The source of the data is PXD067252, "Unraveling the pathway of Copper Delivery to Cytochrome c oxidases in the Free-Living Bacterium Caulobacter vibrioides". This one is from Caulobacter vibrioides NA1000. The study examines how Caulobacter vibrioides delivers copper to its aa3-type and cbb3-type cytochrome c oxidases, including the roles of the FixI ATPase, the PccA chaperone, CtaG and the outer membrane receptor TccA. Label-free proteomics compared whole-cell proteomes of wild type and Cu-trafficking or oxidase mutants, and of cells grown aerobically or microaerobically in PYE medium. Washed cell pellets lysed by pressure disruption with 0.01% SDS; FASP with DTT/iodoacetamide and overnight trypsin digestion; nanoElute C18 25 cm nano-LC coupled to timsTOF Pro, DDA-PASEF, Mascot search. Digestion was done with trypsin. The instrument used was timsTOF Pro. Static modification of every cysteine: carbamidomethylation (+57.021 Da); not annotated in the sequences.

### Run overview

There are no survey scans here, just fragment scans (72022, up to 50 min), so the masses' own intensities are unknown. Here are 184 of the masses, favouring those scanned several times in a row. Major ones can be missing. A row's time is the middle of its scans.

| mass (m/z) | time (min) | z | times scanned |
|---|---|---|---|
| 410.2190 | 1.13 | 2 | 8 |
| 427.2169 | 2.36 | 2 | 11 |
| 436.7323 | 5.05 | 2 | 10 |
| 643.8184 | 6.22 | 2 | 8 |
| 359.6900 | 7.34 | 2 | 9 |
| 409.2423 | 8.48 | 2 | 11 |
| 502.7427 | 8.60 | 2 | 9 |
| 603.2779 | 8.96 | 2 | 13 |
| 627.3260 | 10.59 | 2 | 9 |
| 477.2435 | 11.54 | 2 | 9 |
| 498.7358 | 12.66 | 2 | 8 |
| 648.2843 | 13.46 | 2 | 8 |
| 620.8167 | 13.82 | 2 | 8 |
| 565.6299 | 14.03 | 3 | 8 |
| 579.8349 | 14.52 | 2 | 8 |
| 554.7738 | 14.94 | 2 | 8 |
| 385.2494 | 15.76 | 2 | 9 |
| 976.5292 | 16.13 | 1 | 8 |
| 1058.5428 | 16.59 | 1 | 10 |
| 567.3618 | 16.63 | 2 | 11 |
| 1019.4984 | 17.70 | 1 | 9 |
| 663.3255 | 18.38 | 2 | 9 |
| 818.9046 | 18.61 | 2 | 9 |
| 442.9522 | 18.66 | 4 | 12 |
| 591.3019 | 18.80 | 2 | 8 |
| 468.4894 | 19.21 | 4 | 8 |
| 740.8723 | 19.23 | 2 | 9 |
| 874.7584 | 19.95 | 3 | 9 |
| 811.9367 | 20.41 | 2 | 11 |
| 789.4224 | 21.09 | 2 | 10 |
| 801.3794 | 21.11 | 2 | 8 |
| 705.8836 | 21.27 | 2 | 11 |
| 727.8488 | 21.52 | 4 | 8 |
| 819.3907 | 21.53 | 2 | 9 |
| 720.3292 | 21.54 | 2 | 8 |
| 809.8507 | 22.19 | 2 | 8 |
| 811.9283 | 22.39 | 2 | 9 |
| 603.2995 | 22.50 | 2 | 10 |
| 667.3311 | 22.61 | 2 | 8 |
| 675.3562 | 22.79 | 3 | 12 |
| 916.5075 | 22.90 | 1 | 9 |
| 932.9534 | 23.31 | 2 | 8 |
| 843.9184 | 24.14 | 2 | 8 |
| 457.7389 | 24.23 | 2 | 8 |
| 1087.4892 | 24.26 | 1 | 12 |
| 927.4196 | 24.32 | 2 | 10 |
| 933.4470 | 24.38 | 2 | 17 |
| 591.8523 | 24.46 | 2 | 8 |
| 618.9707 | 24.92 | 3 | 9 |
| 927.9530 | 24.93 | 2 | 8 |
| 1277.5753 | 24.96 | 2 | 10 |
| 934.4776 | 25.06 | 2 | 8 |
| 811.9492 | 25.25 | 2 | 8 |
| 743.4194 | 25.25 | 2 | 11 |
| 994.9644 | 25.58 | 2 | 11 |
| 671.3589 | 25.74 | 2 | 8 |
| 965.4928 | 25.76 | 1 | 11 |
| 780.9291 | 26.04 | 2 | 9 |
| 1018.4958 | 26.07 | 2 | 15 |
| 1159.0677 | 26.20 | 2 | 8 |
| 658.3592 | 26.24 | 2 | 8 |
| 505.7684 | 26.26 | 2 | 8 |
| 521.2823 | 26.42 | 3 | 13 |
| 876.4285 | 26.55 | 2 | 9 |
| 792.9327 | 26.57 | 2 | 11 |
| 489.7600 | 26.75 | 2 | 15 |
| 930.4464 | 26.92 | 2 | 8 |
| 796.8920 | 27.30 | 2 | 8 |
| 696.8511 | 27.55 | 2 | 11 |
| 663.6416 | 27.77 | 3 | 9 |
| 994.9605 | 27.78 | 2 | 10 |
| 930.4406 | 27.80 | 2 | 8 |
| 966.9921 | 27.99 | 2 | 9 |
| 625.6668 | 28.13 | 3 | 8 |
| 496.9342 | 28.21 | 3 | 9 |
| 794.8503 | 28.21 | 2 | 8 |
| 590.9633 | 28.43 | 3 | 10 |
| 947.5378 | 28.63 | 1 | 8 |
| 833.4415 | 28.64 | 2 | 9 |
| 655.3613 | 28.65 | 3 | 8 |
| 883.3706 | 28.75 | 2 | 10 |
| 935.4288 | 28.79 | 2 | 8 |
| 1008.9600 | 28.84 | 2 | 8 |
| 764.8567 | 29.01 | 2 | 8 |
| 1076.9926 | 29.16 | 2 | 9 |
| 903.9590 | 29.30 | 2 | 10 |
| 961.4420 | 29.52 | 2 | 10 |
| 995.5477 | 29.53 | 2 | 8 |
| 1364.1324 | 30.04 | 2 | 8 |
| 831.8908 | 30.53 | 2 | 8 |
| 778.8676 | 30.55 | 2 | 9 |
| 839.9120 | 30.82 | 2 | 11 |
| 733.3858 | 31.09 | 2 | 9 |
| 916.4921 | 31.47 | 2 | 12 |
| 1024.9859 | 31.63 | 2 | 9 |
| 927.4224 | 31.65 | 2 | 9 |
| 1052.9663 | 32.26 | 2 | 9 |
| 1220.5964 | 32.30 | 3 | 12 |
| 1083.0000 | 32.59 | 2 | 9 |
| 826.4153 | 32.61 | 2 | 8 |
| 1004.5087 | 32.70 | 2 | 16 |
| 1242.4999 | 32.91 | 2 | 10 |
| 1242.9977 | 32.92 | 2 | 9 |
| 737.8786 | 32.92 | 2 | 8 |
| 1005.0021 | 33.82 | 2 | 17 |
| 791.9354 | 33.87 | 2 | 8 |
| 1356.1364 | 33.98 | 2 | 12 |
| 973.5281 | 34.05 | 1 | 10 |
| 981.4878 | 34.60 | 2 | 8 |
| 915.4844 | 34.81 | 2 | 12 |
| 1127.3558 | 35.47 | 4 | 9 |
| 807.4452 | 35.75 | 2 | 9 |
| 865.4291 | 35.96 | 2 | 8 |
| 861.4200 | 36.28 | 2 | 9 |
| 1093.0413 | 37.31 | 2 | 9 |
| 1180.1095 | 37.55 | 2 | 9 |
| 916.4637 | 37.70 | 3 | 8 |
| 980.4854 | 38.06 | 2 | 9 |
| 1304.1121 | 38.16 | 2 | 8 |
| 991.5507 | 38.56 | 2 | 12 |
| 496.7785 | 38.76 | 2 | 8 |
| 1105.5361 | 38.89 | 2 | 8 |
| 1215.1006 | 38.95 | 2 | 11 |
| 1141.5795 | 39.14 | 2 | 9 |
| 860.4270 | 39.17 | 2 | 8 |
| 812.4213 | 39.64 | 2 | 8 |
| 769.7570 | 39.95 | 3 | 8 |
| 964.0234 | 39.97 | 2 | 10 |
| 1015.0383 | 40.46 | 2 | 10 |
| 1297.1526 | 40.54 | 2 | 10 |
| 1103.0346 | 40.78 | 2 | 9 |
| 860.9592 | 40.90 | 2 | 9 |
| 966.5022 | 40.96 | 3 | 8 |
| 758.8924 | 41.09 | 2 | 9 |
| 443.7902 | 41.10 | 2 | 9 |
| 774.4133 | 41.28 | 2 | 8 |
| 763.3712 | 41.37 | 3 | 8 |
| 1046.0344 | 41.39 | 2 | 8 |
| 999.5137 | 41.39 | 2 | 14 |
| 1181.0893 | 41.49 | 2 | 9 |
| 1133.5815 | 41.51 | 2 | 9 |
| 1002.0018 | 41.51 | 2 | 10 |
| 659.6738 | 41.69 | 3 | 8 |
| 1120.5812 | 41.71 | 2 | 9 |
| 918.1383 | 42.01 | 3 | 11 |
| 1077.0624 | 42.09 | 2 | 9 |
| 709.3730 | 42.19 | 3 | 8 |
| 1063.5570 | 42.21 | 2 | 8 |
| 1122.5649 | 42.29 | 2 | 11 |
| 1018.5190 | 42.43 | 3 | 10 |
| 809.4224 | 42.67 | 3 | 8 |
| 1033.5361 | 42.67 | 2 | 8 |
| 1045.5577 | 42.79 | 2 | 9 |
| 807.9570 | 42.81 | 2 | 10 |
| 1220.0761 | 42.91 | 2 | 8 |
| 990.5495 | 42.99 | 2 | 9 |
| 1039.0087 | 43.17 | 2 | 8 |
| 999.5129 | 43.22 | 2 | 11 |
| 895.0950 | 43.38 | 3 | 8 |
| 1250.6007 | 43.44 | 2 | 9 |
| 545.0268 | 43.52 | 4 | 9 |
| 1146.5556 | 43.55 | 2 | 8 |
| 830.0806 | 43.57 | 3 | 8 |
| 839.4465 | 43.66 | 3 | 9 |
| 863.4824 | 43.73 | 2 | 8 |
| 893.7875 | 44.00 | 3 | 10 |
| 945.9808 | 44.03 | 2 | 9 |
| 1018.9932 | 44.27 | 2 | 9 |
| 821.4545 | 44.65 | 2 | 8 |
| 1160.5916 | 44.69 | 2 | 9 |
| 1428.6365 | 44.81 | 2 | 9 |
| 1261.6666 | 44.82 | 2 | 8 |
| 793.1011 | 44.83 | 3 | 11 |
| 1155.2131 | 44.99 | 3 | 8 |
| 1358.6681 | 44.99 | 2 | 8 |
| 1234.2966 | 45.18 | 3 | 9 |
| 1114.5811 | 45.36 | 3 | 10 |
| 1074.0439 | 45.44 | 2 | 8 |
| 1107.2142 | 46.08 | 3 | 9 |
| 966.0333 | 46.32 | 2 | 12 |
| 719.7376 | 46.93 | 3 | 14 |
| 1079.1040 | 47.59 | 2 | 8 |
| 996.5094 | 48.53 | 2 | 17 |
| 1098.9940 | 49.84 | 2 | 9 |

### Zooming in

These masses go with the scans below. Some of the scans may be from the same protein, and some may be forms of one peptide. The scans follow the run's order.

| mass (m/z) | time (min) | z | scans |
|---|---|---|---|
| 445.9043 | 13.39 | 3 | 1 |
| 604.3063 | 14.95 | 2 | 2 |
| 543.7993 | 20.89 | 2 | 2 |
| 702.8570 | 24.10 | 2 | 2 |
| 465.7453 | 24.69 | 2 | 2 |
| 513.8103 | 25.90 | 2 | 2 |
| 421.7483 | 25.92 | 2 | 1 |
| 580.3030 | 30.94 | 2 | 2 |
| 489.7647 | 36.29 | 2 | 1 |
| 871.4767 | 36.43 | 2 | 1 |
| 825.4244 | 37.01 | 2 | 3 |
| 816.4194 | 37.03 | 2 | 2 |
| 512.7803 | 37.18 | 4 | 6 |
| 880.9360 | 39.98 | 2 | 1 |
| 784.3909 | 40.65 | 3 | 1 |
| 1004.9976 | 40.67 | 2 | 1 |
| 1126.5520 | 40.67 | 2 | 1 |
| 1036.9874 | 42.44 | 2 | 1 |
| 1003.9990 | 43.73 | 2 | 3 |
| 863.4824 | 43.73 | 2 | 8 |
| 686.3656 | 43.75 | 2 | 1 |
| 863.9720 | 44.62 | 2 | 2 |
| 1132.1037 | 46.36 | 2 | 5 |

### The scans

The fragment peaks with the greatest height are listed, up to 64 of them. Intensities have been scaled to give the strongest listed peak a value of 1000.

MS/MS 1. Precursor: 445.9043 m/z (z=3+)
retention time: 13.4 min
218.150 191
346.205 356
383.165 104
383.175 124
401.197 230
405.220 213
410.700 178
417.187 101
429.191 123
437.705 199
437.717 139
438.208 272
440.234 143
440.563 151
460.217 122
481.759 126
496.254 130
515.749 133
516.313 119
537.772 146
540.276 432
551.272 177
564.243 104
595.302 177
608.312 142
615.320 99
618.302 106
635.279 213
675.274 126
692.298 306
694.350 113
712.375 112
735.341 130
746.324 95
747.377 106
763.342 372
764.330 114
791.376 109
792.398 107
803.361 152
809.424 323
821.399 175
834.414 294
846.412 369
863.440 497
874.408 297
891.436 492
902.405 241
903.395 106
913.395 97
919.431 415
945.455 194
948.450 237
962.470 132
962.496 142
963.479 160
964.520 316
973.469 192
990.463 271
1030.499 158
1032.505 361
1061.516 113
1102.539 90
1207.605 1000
Ranked matches: {"KQDRYEAVGAAK": "very strong, 99%"}
Peaks accounted for:
  218.15 y2
  346.21 y4
  410.70 b6++
  437.71 b7-NH3++
  440.23 prec-NH3+++
  515.75 b9-NH3++
  516.31 y6
  540.28 y10++
  551.27 b10-NH3++
  564.24 internal DRYE
  595.30 b11++
  803.36 b6-NH3
  863.44 a7
  874.41 b7-NH3
  891.44 b7
  964.52 y9
  973.47 b8-NH3
  1030.50 b9-NH3
  1207.61 y11

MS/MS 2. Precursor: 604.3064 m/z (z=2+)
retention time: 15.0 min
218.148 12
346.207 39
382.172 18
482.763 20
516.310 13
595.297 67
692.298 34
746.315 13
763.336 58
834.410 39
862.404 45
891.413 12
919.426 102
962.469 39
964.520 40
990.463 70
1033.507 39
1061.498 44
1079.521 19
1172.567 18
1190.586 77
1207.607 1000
Against scan 1, the neutral mass is about 128.09 Da lighter. Recurring here: that scan's y2, y4, y6 and y9. Shifted by that mass: scan 1's b7 to 763.34 (b6 here).
Ranked matches: {"QDRYEAVGAAK": "very strong, 99%"}
Peaks accounted for:
  218.15 y2
  346.21 y4
  382.17 b6++
  482.76 y9++
  516.31 y6
  595.30 prec-H2O++
  692.30 b5
  746.32 b6-NH3
  763.34 b6
  834.41 a7
  862.40 b7
  919.43 b8
  962.47 a9
  964.52 y9
  990.46 b9
  1033.51 a10
  1061.50 b10
  1207.61 prec

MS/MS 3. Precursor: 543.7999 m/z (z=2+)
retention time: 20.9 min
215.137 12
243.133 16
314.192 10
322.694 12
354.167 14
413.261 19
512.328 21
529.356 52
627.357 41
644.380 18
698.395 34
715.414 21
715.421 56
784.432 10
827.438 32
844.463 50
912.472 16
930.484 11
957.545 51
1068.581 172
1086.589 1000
Ranked matches: {"ELEADVVRR": "very strong, 99%"}
Peaks accounted for:
  215.14 a2
  243.13 b2
  314.19 y2-NH3
  322.69 y5++
  354.17 b3-H2O
  413.26 y3-NH3
  512.33 y4-NH3
  529.36 y4
  627.36 y5-NH3
  644.38 y5
  698.40 y6-NH3
  715.42 y6
  827.44 y7-NH3
  844.46 y7
  912.47 b8
  957.55 y8
  1086.59 prec

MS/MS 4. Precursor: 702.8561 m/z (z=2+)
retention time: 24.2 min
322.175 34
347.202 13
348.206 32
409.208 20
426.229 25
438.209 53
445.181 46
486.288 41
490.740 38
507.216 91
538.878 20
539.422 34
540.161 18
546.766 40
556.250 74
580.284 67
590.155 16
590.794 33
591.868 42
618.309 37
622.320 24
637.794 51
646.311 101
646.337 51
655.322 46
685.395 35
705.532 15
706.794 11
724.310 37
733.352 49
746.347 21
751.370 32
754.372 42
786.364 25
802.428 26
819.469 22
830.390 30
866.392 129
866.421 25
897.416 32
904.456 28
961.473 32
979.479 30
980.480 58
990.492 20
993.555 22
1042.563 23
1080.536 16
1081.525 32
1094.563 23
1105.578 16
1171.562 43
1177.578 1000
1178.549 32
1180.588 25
Ranked matches: {"LNPTLDEMKESK": "very strong, 99%"}
Peaks accounted for:
  409.21 b4-NH3
  426.23 b4
  580.28 y10-H2O++
  622.32 y5
  637.79 y11-NH3++
  646.31 y11++
  733.35 y6-H2O
  751.37 y6
  866.39 y7
  897.42 b8-NH3
  961.47 y8-H2O
  979.48 y8
  1080.54 y9
  1171.56 b10
  1177.58 y10

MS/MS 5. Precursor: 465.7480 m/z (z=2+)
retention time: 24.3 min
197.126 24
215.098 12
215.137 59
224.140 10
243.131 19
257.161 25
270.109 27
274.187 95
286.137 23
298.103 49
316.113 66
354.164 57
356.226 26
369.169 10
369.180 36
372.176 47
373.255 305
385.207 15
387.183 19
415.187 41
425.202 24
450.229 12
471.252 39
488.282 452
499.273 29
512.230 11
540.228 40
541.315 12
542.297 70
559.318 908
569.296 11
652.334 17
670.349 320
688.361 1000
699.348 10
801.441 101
Compared with scan 3, this peptide measures about 156.10 Da lighter. Recurring here: that scan's b2. Shifted by that mass: that scan's y4 to 373.26 (y3 here), y5 to 488.28 (y4 here), y6 to 559.32 (y5 here), y7 to 688.36 (y6 here), y8 to 801.44 (y7 here).
Ranked matches: {"ELEADVVR": "very strong, 99%"}
Peaks accounted for:
  215.14 a2
  243.13 b2
  257.16 y2-NH3
  274.19 y2
  286.14 internal ADV
  298.10 internal EAD-H2O
  316.11 internal EAD
  354.16 b3-H2O
  356.23 y3-NH3
  372.18 b3
  373.26 y3
  385.21 internal ADVV
  425.20 b4-H2O
  471.25 y4-NH3
  488.28 y4
  540.23 b5-H2O
  542.30 y5-NH3
  559.32 y5
  670.35 y6-H2O
  688.36 y6
  801.44 y7

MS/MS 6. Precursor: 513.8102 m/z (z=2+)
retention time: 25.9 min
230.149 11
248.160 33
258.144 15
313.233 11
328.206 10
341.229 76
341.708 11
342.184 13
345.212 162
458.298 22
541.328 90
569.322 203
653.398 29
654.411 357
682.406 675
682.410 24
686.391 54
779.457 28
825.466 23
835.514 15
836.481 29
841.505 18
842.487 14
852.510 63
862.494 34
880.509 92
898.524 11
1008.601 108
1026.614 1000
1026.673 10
Ranked matches: {"ALRPMLPTK": "very strong, 99%"}
Peaks accounted for:
  230.15 y2-H2O
  248.16 y2
  313.23 a3
  341.23 b3
  341.71 b6++
  342.18 internal PML
  345.21 y3
  458.30 y4
  541.33 a5
  569.32 b5
  654.41 a6
  682.41 b6
  686.39 y6
  779.46 b7
  825.47 y7-NH3
  842.49 y7
  852.51 a8
  862.49 b8-H2O
  880.51 b8
  1026.61 prec

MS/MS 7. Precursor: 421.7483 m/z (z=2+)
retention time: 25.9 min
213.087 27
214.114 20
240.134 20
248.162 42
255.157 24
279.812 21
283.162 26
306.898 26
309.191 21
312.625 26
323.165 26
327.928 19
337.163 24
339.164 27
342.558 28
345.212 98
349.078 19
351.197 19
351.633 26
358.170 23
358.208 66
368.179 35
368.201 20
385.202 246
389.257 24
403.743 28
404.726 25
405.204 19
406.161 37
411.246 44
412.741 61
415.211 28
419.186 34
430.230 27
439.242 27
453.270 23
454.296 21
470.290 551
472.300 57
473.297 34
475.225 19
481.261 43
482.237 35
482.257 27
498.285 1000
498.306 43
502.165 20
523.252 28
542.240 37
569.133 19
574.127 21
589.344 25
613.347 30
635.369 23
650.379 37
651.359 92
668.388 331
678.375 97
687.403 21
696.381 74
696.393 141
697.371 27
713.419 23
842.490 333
Compared with scan 6, this peptide measures about 184.12 Da lighter. Recurring here: scan 6's y2 and y3. Shifted by that mass: scan 6's b5 to 385.20 (b3 here), b6 to 498.29 (b4 here), b8 to 696.38 (b6 here).
Ranked matches: {"RPMLPTK": "strong, 95%"}
Peaks accounted for:
  248.16 y2
  345.21 y3
  368.18 b3-NH3
  385.20 b3
  412.74 prec-H2O++
  470.29 a4
  481.26 b4-NH3
  498.29 b4
  589.34 y5
  668.39 y6-H2O
  678.38 b6-H2O
  696.38 b6
  842.49 prec

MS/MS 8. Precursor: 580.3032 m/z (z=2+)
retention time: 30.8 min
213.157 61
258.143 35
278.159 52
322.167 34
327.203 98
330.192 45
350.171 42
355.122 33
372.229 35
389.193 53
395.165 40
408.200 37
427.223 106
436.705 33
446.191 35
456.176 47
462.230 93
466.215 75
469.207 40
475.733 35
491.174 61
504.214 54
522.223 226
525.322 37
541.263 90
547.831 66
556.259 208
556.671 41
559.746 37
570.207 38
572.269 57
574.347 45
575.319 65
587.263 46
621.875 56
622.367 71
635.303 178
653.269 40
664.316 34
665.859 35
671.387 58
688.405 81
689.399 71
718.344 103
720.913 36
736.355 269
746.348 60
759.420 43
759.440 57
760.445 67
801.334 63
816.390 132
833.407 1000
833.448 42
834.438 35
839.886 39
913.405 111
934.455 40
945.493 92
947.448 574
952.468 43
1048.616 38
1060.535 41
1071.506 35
Ranked matches: {"VLNPTLDEMK": "very strong, 99%"}
Peaks accounted for:
  327.20 b3
  408.20 y7-H2O++
  504.21 y4-H2O
  522.22 y4
  556.26 internal PTLDE
  635.30 y5
  718.34 y6-H2O
  736.36 y6
  833.41 y7
  947.45 y8
  1060.54 y9

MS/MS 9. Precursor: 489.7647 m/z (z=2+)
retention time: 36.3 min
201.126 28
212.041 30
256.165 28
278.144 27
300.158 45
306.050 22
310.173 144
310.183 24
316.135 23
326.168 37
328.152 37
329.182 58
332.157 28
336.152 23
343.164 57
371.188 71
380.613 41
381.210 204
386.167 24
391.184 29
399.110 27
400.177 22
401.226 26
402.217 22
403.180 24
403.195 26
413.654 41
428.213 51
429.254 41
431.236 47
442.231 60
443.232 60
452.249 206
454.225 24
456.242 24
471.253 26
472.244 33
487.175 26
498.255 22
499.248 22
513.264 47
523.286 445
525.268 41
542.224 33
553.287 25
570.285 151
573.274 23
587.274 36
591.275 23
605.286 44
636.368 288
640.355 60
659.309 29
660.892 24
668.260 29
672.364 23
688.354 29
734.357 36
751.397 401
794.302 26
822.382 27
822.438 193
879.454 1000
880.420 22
Ranked matches: {"VGADIAAAYK": "very strong, 99%"}
Peaks accounted for:
  256.17 internal IAA
  310.17 y2
  343.16 b4
  371.19 internal ADIA
  381.21 y3
  452.25 y4
  456.24 b5
  523.29 y5
  636.37 y6
  751.40 y7
  822.44 y8
  879.45 y9

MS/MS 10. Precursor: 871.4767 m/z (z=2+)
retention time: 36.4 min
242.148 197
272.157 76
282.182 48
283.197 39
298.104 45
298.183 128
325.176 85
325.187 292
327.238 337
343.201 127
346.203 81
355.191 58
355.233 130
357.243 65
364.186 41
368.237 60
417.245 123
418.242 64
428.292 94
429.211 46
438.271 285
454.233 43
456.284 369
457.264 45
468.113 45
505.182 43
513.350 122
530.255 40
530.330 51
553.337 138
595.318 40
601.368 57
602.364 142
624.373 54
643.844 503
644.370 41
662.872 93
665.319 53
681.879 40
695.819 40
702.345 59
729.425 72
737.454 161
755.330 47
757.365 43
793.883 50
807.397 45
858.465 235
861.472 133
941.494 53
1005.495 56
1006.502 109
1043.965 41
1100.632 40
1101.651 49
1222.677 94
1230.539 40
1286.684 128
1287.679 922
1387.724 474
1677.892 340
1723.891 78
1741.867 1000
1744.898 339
Ranked matches: {"IAGITPAIM[+15.9949]EQALAQAK": "very strong, 99%"}
Peaks accounted for:
  242.15 b3
  282.18 internal PAI
  327.24 a4
  343.20 internal AGIT
  346.20 y3
  355.23 b4
  417.25 y4
  438.27 b5-H2O
  456.28 b5
  530.33 y5
  553.34 b6
  595.32 y11++
  601.37 y6
  624.37 b7
  643.84 y12++
  729.43 y7
  737.45 b8
  858.47 y8
  1005.50 y9
  1222.68 y12-CH4SO
  1286.68 y12
  1387.72 y13

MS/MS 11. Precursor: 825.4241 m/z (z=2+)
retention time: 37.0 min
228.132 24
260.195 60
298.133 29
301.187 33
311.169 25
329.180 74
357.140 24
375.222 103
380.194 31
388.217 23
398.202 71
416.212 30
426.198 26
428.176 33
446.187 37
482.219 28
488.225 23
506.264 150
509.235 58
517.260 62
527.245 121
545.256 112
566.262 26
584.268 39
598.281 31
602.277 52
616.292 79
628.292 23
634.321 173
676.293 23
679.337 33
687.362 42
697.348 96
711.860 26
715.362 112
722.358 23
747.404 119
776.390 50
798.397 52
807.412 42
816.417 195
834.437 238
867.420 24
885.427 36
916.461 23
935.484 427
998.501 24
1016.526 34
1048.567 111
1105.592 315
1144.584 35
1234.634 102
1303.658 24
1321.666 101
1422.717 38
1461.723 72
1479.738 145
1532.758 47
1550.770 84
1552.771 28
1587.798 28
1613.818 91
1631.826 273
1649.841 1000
Ranked matches: {"VAGTSEGLTSLQMDIK": "very strong, 99%"}
Peaks accounted for:
  228.13 b3
  260.20 y2
  301.19 a4
  311.17 b4-H2O
  329.18 b4
  375.22 y3
  388.22 a5
  398.20 b5-H2O
  416.21 b5
  506.26 y4
  517.26 a6
  527.25 b6-H2O
  545.26 b6
  584.27 b7-H2O
  602.28 b7
  634.32 y5
  687.36 a8
  697.35 b8-H2O
  711.86 y13++
  715.36 b8
  747.40 y6
  798.40 b9-H2O
  834.44 y7
  885.43 b10-H2O
  935.48 y8
  1016.53 b11
  1048.57 y9
  1105.59 y10
  1144.58 b12
  1234.63 y11
  1303.66 y12-H2O
  1321.67 y12
  1422.72 y13
  1461.72 y14-H2O
  1479.74 y14
  1532.76 y15-H2O
  1550.77 y15
  1649.84 prec

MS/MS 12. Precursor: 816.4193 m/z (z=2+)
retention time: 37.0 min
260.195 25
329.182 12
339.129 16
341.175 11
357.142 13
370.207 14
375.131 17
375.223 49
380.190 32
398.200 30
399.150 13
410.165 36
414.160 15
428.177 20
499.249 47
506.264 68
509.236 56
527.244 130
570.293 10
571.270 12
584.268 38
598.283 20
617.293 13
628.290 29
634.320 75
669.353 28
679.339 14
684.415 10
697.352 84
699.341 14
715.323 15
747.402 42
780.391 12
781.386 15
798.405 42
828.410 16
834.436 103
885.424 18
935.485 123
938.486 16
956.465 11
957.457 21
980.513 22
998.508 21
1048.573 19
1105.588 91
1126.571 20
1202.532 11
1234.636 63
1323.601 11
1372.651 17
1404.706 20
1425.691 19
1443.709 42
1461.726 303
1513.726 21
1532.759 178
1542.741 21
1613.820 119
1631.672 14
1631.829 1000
Compared with scan 11, this peptide measures about 18.01 Da lighter. The peaks in common include that scan's y4, y5, y6, y7, y8, y9, y10 and y11. Moved by the same mass: that scan's b5 to 398.20, b6 to 527.24, b7 to 584.27, b8 to 697.35, b11 to 998.51.
Ranked matches: {"VAGTS[-18.0106]EGLTSLQMDIK": "moderate, 80%", "VAGT[-18.0106]SEGLTSLQMDIK": "very weak, 10%"}
Peaks accounted for (first sequence):
  260.20 y2
  329.18 b4
  357.14 internal GTS[-18.0106]E
  370.21 a5
  375.13 internal QMD
  375.22 y3
  380.19 b5-H2O
  398.20 b5
  499.25 a6
  506.26 y4
  509.24 b6-H2O
  527.24 b6
  584.27 b7
  617.29 y5-NH3
  634.32 y5
  669.35 a8
  679.34 b8-H2O
  697.35 b8
  747.40 y6
  780.39 b9-H2O
  798.41 b9
  834.44 y7
  885.42 b10
  935.49 y8
  980.51 b11-H2O
  998.51 b11
  1048.57 y9
  1105.59 y10
  1126.57 b12
  1234.64 y11
  1372.65 b14
  1404.71 y13
  1443.71 y14-H2O
  1461.73 y14
  1532.76 y15
  1631.83 prec

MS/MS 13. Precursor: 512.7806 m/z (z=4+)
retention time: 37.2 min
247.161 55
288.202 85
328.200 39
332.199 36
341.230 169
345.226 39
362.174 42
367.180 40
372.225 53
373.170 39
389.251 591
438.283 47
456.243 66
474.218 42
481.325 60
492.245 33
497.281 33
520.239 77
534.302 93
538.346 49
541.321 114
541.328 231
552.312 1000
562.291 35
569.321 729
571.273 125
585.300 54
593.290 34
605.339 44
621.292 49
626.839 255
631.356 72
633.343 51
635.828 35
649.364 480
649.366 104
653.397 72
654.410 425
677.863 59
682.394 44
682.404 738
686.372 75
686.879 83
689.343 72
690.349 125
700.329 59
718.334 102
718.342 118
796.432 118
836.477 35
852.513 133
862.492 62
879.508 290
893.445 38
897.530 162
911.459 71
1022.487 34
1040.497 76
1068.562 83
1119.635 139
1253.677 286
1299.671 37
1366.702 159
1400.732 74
Compared with scan 6, the neutral mass is about 1021.49 Da heavier. Recurring here: that scan's b3, b5 and b6. Moved by the same mass: scan 6's y3 to 1366.70 (y11 here).
Ranked matches: {"ALRPMLPTKEDFPYTIR": "very strong, 99%"}
Peaks accounted for:
  288.20 y2
  341.23 b3
  372.23 y3-NH3
  373.17 internal KED
  389.25 y3
  438.28 b4
  456.24 internal PTKE
  474.22 internal TKED
  520.24 internal KEDF
  534.30 y4-H2O
  541.33 a5
  552.31 y4
  569.32 b5
  571.27 internal PTKED
  626.84 b11++
  631.36 y5-H2O
  649.37 y5
  654.41 a6
  682.40 b6
  718.34 internal PTKEDF
  796.43 y6
  862.49 b8-H2O
  893.45 y7-H2O
  911.46 y7
  1022.49 y8-H2O
  1040.50 y8
  1119.64 b10-H2O
  1366.70 y11

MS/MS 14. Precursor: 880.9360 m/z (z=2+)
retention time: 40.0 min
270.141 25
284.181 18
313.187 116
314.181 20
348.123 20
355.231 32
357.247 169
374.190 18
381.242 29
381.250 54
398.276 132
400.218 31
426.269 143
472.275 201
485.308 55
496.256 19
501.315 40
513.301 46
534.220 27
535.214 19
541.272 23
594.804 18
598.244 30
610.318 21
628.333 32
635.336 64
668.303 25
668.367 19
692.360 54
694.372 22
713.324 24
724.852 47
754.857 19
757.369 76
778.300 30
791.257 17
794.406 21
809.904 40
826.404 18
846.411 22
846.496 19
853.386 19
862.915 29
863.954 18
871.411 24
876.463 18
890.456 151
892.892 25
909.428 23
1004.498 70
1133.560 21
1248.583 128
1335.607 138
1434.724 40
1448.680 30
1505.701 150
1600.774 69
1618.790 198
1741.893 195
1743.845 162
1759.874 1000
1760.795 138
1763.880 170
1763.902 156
Ranked matches: {"AALGLSDENPTGYDPLK": "very strong, 99%"}
Peaks accounted for:
  313.19 b4
  355.23 internal ALGL
  357.25 y3
  398.28 a5
  426.27 b5
  472.28 y4
  485.31 a6
  513.30 b6
  534.22 internal PTGYD
  610.32 b7-H2O
  628.33 b7
  635.34 y5
  668.30 y12++
  692.36 y6
  724.85 y13++
  757.37 b8
  809.90 y15++
  871.41 b9
  890.46 y8
  1004.50 y9
  1248.58 y11
  1335.61 y12
  1448.68 y13
  1505.70 y14
  1600.77 y15-H2O
  1618.79 y15

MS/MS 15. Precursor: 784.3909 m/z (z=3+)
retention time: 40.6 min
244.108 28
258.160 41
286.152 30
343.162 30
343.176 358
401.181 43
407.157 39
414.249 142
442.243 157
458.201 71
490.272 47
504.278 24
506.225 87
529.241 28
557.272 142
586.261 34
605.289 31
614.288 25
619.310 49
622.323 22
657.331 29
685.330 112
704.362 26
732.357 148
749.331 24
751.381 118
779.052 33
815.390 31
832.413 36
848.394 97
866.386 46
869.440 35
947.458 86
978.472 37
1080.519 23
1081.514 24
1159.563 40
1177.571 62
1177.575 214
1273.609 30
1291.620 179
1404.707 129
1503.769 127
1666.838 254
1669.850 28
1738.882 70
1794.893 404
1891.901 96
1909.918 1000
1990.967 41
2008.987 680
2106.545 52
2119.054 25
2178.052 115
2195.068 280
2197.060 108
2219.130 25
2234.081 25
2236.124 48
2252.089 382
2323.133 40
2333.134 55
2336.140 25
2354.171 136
Compared with scan 4, this peptide measures about 946.45 Da heavier. The peaks in common include that scan's y5, y7, y9 and y10.
Ranked matches: {"VGWVDGAYVLNPTLDEMKESK": "very strong, 99%"}
Peaks accounted for:
  244.11 internal GW
  258.16 internal WV-CO
  286.15 internal WV
  343.16 internal VDGA
  343.18 b3
  401.18 internal WVD
  407.16 internal DGAY
  414.25 a4
  442.24 b4
  458.20 internal GWVD
  557.27 b5
  614.29 b6
  622.32 y5
  657.33 a7
  685.33 b7
  732.36 y19+++
  848.39 b8
  866.39 y7
  869.44 y15++
  947.46 b9
  1080.52 y9
  1081.51 y9 isotope
  1159.56 y10-H2O
  1177.58 y10
  1273.61 y11-H2O
  1291.62 y11
  1404.71 y12
  1503.77 y13
  1666.84 y14
  1794.89 y16
  1891.90 y17-H2O
  1909.92 y17
  1990.97 y18-H2O
  2008.99 y18
  2178.05 y19-NH3
  2195.07 y19
  2234.08 y20-H2O
  2252.09 y20

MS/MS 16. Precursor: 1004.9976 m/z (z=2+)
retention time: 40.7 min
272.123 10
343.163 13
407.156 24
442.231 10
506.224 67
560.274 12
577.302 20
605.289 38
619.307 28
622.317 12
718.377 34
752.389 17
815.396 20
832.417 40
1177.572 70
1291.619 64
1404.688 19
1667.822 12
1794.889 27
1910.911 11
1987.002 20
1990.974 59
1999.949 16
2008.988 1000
Against scan 15, the neutral mass is about 342.17 Da lighter. Recurring here: scan 15's y5, y10, y11, y12 and y16. Shifted by that mass: that scan's b6 to 272.12 (b3 here), b7 to 343.16 (b4 here), b8 to 506.22 (b5 here), b9 to 605.29 (b6 here).
Ranked matches: {"VDGAYVLNPTLDEMKESK": "strong, 90%"}
Peaks accounted for:
  272.12 b3
  343.16 b4
  407.16 internal DGAY
  506.22 b5
  605.29 b6
  622.32 y5
  718.38 b7
  752.39 y13++
  815.40 b8-NH3
  832.42 b8
  1177.57 y10
  1291.62 y11
  1404.69 y12
  1794.89 y16
  2008.99 prec

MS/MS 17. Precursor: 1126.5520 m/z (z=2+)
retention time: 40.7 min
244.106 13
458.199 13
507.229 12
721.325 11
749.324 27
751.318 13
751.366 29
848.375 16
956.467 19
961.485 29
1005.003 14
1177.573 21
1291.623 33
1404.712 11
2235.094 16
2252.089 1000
Compared with scan 15, the neutral mass is about 99.06 Da lighter. Shared peaks include that scan's y10, y11 and y12. Shifted by that mass: that scan's b5 to 458.20 (b4 here), b8 to 749.32 (b7 here).
Ranked matches: {"GWVDGAYVLNPTLDEMKESK": "strong, 90%"}
Peaks accounted for:
  244.11 b2
  458.20 b4
  721.33 a7
  749.32 b7
  751.37 y6
  848.38 y7-H2O
  961.49 b9
  1005.00 y18++
  1177.57 y10
  1291.62 y11
  1404.71 y12
  2252.09 prec

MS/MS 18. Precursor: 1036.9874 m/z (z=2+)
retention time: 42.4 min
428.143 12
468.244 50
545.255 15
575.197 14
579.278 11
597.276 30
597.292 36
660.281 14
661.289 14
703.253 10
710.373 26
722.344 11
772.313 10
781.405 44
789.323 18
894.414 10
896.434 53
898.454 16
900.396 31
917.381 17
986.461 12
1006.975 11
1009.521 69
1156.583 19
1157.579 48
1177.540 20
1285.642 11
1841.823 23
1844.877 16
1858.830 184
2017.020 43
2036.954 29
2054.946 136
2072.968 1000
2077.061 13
Ranked matches: {"TLGTGDDEQFIDALEGTYK": "very strong, 99%"}
Peaks accounted for:
  468.24 y4
  545.26 b6
  579.28 y5-H2O
  597.29 y5
  660.28 b7
  710.37 y6
  781.41 y7
  789.32 b8
  896.43 y8
  917.38 b9
  986.46 y18++
  1009.52 y9
  1156.58 y10
  1177.54 b11
  1858.83 y17
  2072.97 prec

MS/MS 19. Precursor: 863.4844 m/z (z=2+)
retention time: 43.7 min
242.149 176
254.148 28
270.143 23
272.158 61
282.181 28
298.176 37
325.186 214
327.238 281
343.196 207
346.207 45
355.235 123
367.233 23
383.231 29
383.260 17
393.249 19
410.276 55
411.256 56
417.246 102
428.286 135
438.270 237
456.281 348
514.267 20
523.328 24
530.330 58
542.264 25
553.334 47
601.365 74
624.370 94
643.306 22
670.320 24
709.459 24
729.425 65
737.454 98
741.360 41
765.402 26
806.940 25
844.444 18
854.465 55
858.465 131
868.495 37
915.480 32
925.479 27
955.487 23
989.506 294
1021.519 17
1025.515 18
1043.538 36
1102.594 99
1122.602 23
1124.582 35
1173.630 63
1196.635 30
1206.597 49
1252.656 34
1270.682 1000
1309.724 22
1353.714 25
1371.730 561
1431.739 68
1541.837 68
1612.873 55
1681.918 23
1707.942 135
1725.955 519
Relative to scan 10, the neutral mass is about 15.98 Da lighter. Recurring here: scan 10's b7, b8, y3, y4, y5, y6, y7 and y8. Shifted by that mass: that scan's y9 to 989.51, y12 to 1270.68, y13 to 1371.73.
Ranked matches: {"IAGITPAIMEQALAQAK": "very strong, 99%"}
Peaks accounted for:
  242.15 b3
  254.15 internal GIT-H2O
  270.14 internal TPA
  272.16 internal GIT
  282.18 internal PAI
  327.24 a4
  343.20 internal AGIT
  346.21 y3
  355.24 b4
  383.23 internal ITPA
  417.25 y4
  428.29 a5
  438.27 b5-H2O
  456.28 b5
  530.33 y5
  542.26 internal PAIME
  553.33 b6
  601.37 y6
  624.37 b7
  670.32 internal PAIMEQ
  709.46 a8
  729.43 y7
  737.45 b8
  806.94 y16++
  858.47 y8
  868.50 b9
  989.51 y9
  1102.59 y10
  1173.63 y11
  1196.64 b12
  1270.68 y12
  1309.72 b13
  1353.71 y13-H2O
  1371.73 y13
  1541.84 y15
  1612.87 y16
  1725.96 prec
Likely interfering peptide: KGLSDETLAQYPLAGGVFAVPVDVAGQPQHEVR (4+, m/z 862.95): y6 765.40, b8 844.44, b9 915.48, y9 1021.52, b10 1043.54, b11 1206.60, y13 1431.74

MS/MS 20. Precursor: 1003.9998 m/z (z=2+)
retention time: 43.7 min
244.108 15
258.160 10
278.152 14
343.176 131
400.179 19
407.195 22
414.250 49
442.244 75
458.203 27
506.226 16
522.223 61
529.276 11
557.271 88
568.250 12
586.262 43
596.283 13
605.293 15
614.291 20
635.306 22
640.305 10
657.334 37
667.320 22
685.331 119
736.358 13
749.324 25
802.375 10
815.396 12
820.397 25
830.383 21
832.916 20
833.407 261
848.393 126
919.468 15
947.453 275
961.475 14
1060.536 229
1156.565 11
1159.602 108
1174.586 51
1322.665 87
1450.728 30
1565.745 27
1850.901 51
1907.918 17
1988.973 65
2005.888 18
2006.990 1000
Against scan 15, this peptide measures about 344.17 Da lighter. Recurring here: that scan's b3, b4, b5, b6, b7, b8 and b9. Shifted by that mass: that scan's y5 to 278.15 (y2 here), y7 to 522.22 (y4 here), y9 to 736.36 (y6 here), y10 to 833.41 (y7 here), y13 to 1159.60 (y10 here).
Ranked matches: {"VGWVDGAYVLNPTLDEMK": "very strong, 99%"}
Peaks accounted for:
  244.11 internal GW
  278.15 y2
  343.18 b3
  407.20 y3
  414.25 a4
  442.24 b4
  458.20 internal GWVD
  522.22 y4
  529.28 a5
  557.27 b5
  596.28 b6-H2O
  614.29 b6
  635.31 y5
  657.33 a7
  667.32 b7-H2O
  685.33 b7
  736.36 y6
  815.40 y7-H2O
  820.40 a8
  830.38 b8-H2O
  832.92 y15++
  833.41 y7
  848.39 b8
  919.47 a9
  947.45 b9
  1060.54 b10
  1159.60 y10
  1174.59 b11
  1322.67 y11
  1450.73 y13
  1565.75 y14
  1850.90 y16
  1907.92 y17
  2006.99 prec

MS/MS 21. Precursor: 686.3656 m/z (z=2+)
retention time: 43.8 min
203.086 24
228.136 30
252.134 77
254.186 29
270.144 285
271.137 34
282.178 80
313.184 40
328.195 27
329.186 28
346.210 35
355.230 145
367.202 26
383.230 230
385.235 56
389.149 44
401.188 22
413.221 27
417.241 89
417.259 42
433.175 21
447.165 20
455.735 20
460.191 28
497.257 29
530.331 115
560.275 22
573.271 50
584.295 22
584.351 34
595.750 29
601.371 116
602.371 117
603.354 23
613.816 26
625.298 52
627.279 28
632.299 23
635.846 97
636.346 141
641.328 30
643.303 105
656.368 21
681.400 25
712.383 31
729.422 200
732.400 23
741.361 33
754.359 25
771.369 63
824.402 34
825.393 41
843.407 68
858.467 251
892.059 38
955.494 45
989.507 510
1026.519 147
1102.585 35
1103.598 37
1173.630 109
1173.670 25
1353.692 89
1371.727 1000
Against scan 19, this peptide measures about 354.24 Da lighter. Recurring here: that scan's y4, y5, y6, y7, y8, y9, y10 and y11. Moved by the same mass: scan 19's b13 to 955.49 (b9 here).
Ranked matches: {"TPAIMEQALAQAK": "very strong, 99%"}
Peaks accounted for:
  252.13 b3-H2O
  270.14 b3
  313.18 internal QAL
  328.20 y3-H2O
  329.19 y3-NH3
  346.21 y3
  383.23 b4
  389.15 internal MEQ
  413.22 internal PAIM
  417.24 y4
  530.33 y5
  584.35 y6-NH3
  601.37 y6
  625.30 b6-H2O
  635.85 y12++
  636.35 y12++ isotope
  643.30 b6
  729.42 y7
  771.37 b7
  824.40 b8-H2O
  825.39 b8-NH3
  858.47 y8
  955.49 b9
  989.51 y9
  1026.52 b10
  1102.59 y10
  1173.63 y11
  1371.73 prec

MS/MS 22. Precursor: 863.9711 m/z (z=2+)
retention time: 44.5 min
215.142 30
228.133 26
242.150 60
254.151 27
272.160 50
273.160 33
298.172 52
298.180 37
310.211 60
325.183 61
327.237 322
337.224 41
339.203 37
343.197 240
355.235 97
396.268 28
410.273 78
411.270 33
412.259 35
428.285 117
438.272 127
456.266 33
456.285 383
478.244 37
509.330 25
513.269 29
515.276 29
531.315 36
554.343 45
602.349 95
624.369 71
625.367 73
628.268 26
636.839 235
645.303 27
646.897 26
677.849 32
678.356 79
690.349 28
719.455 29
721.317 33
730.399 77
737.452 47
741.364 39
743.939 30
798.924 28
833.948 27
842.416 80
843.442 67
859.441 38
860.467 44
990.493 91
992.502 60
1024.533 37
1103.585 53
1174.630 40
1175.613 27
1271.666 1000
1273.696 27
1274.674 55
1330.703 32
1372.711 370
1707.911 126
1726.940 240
Against scan 19, this peptide measures about 0.97 Da heavier. The peaks in common include that scan's b3, b4, b5, b7 and b8. Shifted by that mass: scan 19's y5 to 531.32, y6 to 602.35, y7 to 730.40, y8 to 859.44, y9 to 990.49.
Ranked matches: {"IAGITPAIMEQALAQ[+0.9840]AK": "strong, 90%"}
Peaks accounted for:
  242.15 b3
  254.15 internal GIT-H2O
  272.16 internal GIT
  327.24 a4
  337.22 b4-H2O
  343.20 internal AGIT
  355.24 b4
  428.29 a5
  438.27 b5-H2O
  456.29 b5
  531.32 y5
  602.35 y6
  624.37 b7
  677.85 y13-H2O++
  678.36 y13-NH3++
  719.46 b8-H2O
  730.40 y7
  737.45 b8
  798.92 y16-NH3++
  842.42 y8-NH3
  859.44 y8
  990.49 y9
  1103.59 y10
  1174.63 y11
  1271.67 y12
  1372.71 y13
  1726.94 prec

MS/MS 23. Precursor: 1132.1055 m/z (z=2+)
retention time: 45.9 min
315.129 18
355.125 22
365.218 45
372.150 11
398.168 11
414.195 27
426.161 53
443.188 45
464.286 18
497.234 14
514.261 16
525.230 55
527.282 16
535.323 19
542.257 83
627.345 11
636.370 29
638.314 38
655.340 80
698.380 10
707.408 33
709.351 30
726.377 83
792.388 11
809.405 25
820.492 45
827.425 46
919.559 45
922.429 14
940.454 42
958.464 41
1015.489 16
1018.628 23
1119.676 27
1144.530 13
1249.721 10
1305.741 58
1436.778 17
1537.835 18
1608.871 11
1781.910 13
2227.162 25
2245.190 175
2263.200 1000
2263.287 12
Ranked matches: {"QADGAVLATMGETVVLATAVFAK": "very strong, 99%"}
Peaks accounted for:
  315.13 b3
  355.13 b4-NH3
  365.22 y3
  372.15 b4
  426.16 b5-NH3
  443.19 b5
  464.29 y4
  514.26 a6
  525.23 b6-NH3
  535.32 y5
  542.26 b6
  627.35 a7
  636.37 y6
  638.31 b7-NH3
  655.34 b7
  698.38 a8
  707.41 y7
  709.35 b8-NH3
  726.38 b8
  820.49 y8
  827.43 b9
  919.56 y9
  940.45 b10-H2O
  958.46 b10
  1015.49 b11
  1018.63 y10
  1119.68 y11
  1144.53 b12
  1305.74 y13
  1436.78 y14
  1537.84 y15
  1608.87 y16
  1781.91 b19-H2O
  2263.20 prec

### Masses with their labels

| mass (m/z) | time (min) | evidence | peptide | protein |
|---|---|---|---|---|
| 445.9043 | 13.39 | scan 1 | KQDRYEAVGAAK | pnp |
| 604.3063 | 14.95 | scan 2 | QDRYEAVGAAK | pnp |
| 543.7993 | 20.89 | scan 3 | ELEADVVRR | pnp |
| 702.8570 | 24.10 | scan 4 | LNPTLDEMKESK | pnp |
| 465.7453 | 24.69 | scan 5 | ELEADVVR | pnp |
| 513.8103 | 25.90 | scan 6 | ALRPMLPTK | pnp |
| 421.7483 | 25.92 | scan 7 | RPMLPTK | pnp |
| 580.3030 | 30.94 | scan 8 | VLNPTLDEMK | pnp |
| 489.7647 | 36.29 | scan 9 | VGADIAAAYK | pnp |
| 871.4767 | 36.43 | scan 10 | IAGITPAIM[+15.9949]EQALAQAK | pnp |
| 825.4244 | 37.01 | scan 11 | VAGTSEGLTSLQMDIK | pnp |
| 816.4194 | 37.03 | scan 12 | VAGTS[-18.0106]EGLTSLQMDIK (site uncertain) | pnp |
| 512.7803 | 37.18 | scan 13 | ALRPMLPTKEDFPYTIR | pnp |
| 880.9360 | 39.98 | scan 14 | AALGLSDENPTGYDPLK | pnp |
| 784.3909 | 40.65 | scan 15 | VGWVDGAYVLNPTLDEMKESK | pnp |
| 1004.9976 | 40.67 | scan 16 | VDGAYVLNPTLDEMKESK | pnp |
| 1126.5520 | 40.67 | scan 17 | GWVDGAYVLNPTLDEMKESK | pnp |
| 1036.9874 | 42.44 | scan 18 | TLGTGDDEQFIDALEGTYK | pnp |
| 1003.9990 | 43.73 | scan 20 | VGWVDGAYVLNPTLDEMK | pnp |
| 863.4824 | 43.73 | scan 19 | IAGITPAIMEQALAQAK | pnp |
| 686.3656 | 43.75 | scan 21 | TPAIMEQALAQAK | pnp |
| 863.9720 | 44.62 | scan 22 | IAGITPAIMEQALAQ[+0.9840]AK | pnp |
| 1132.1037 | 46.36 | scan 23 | QADGAVLATMGETVVLATAVFAK | pnp |

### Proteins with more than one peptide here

- Scans 1, 2, 3, 4, 5, 6, 7, 8, 9, 10, 11, 12, 13, 14, 15, 16, 17, 18, 19, 20, 21, 22 and 23: 20 peptides of Polyribonucleotide nucleotidyltransferase (pnp, B8GWZ0). These scans cover residues 26-48, 154-174, 249-258, 262-273, 278-294, 301-309, 357-375, 412-428 and 497-529 of its 712 residues.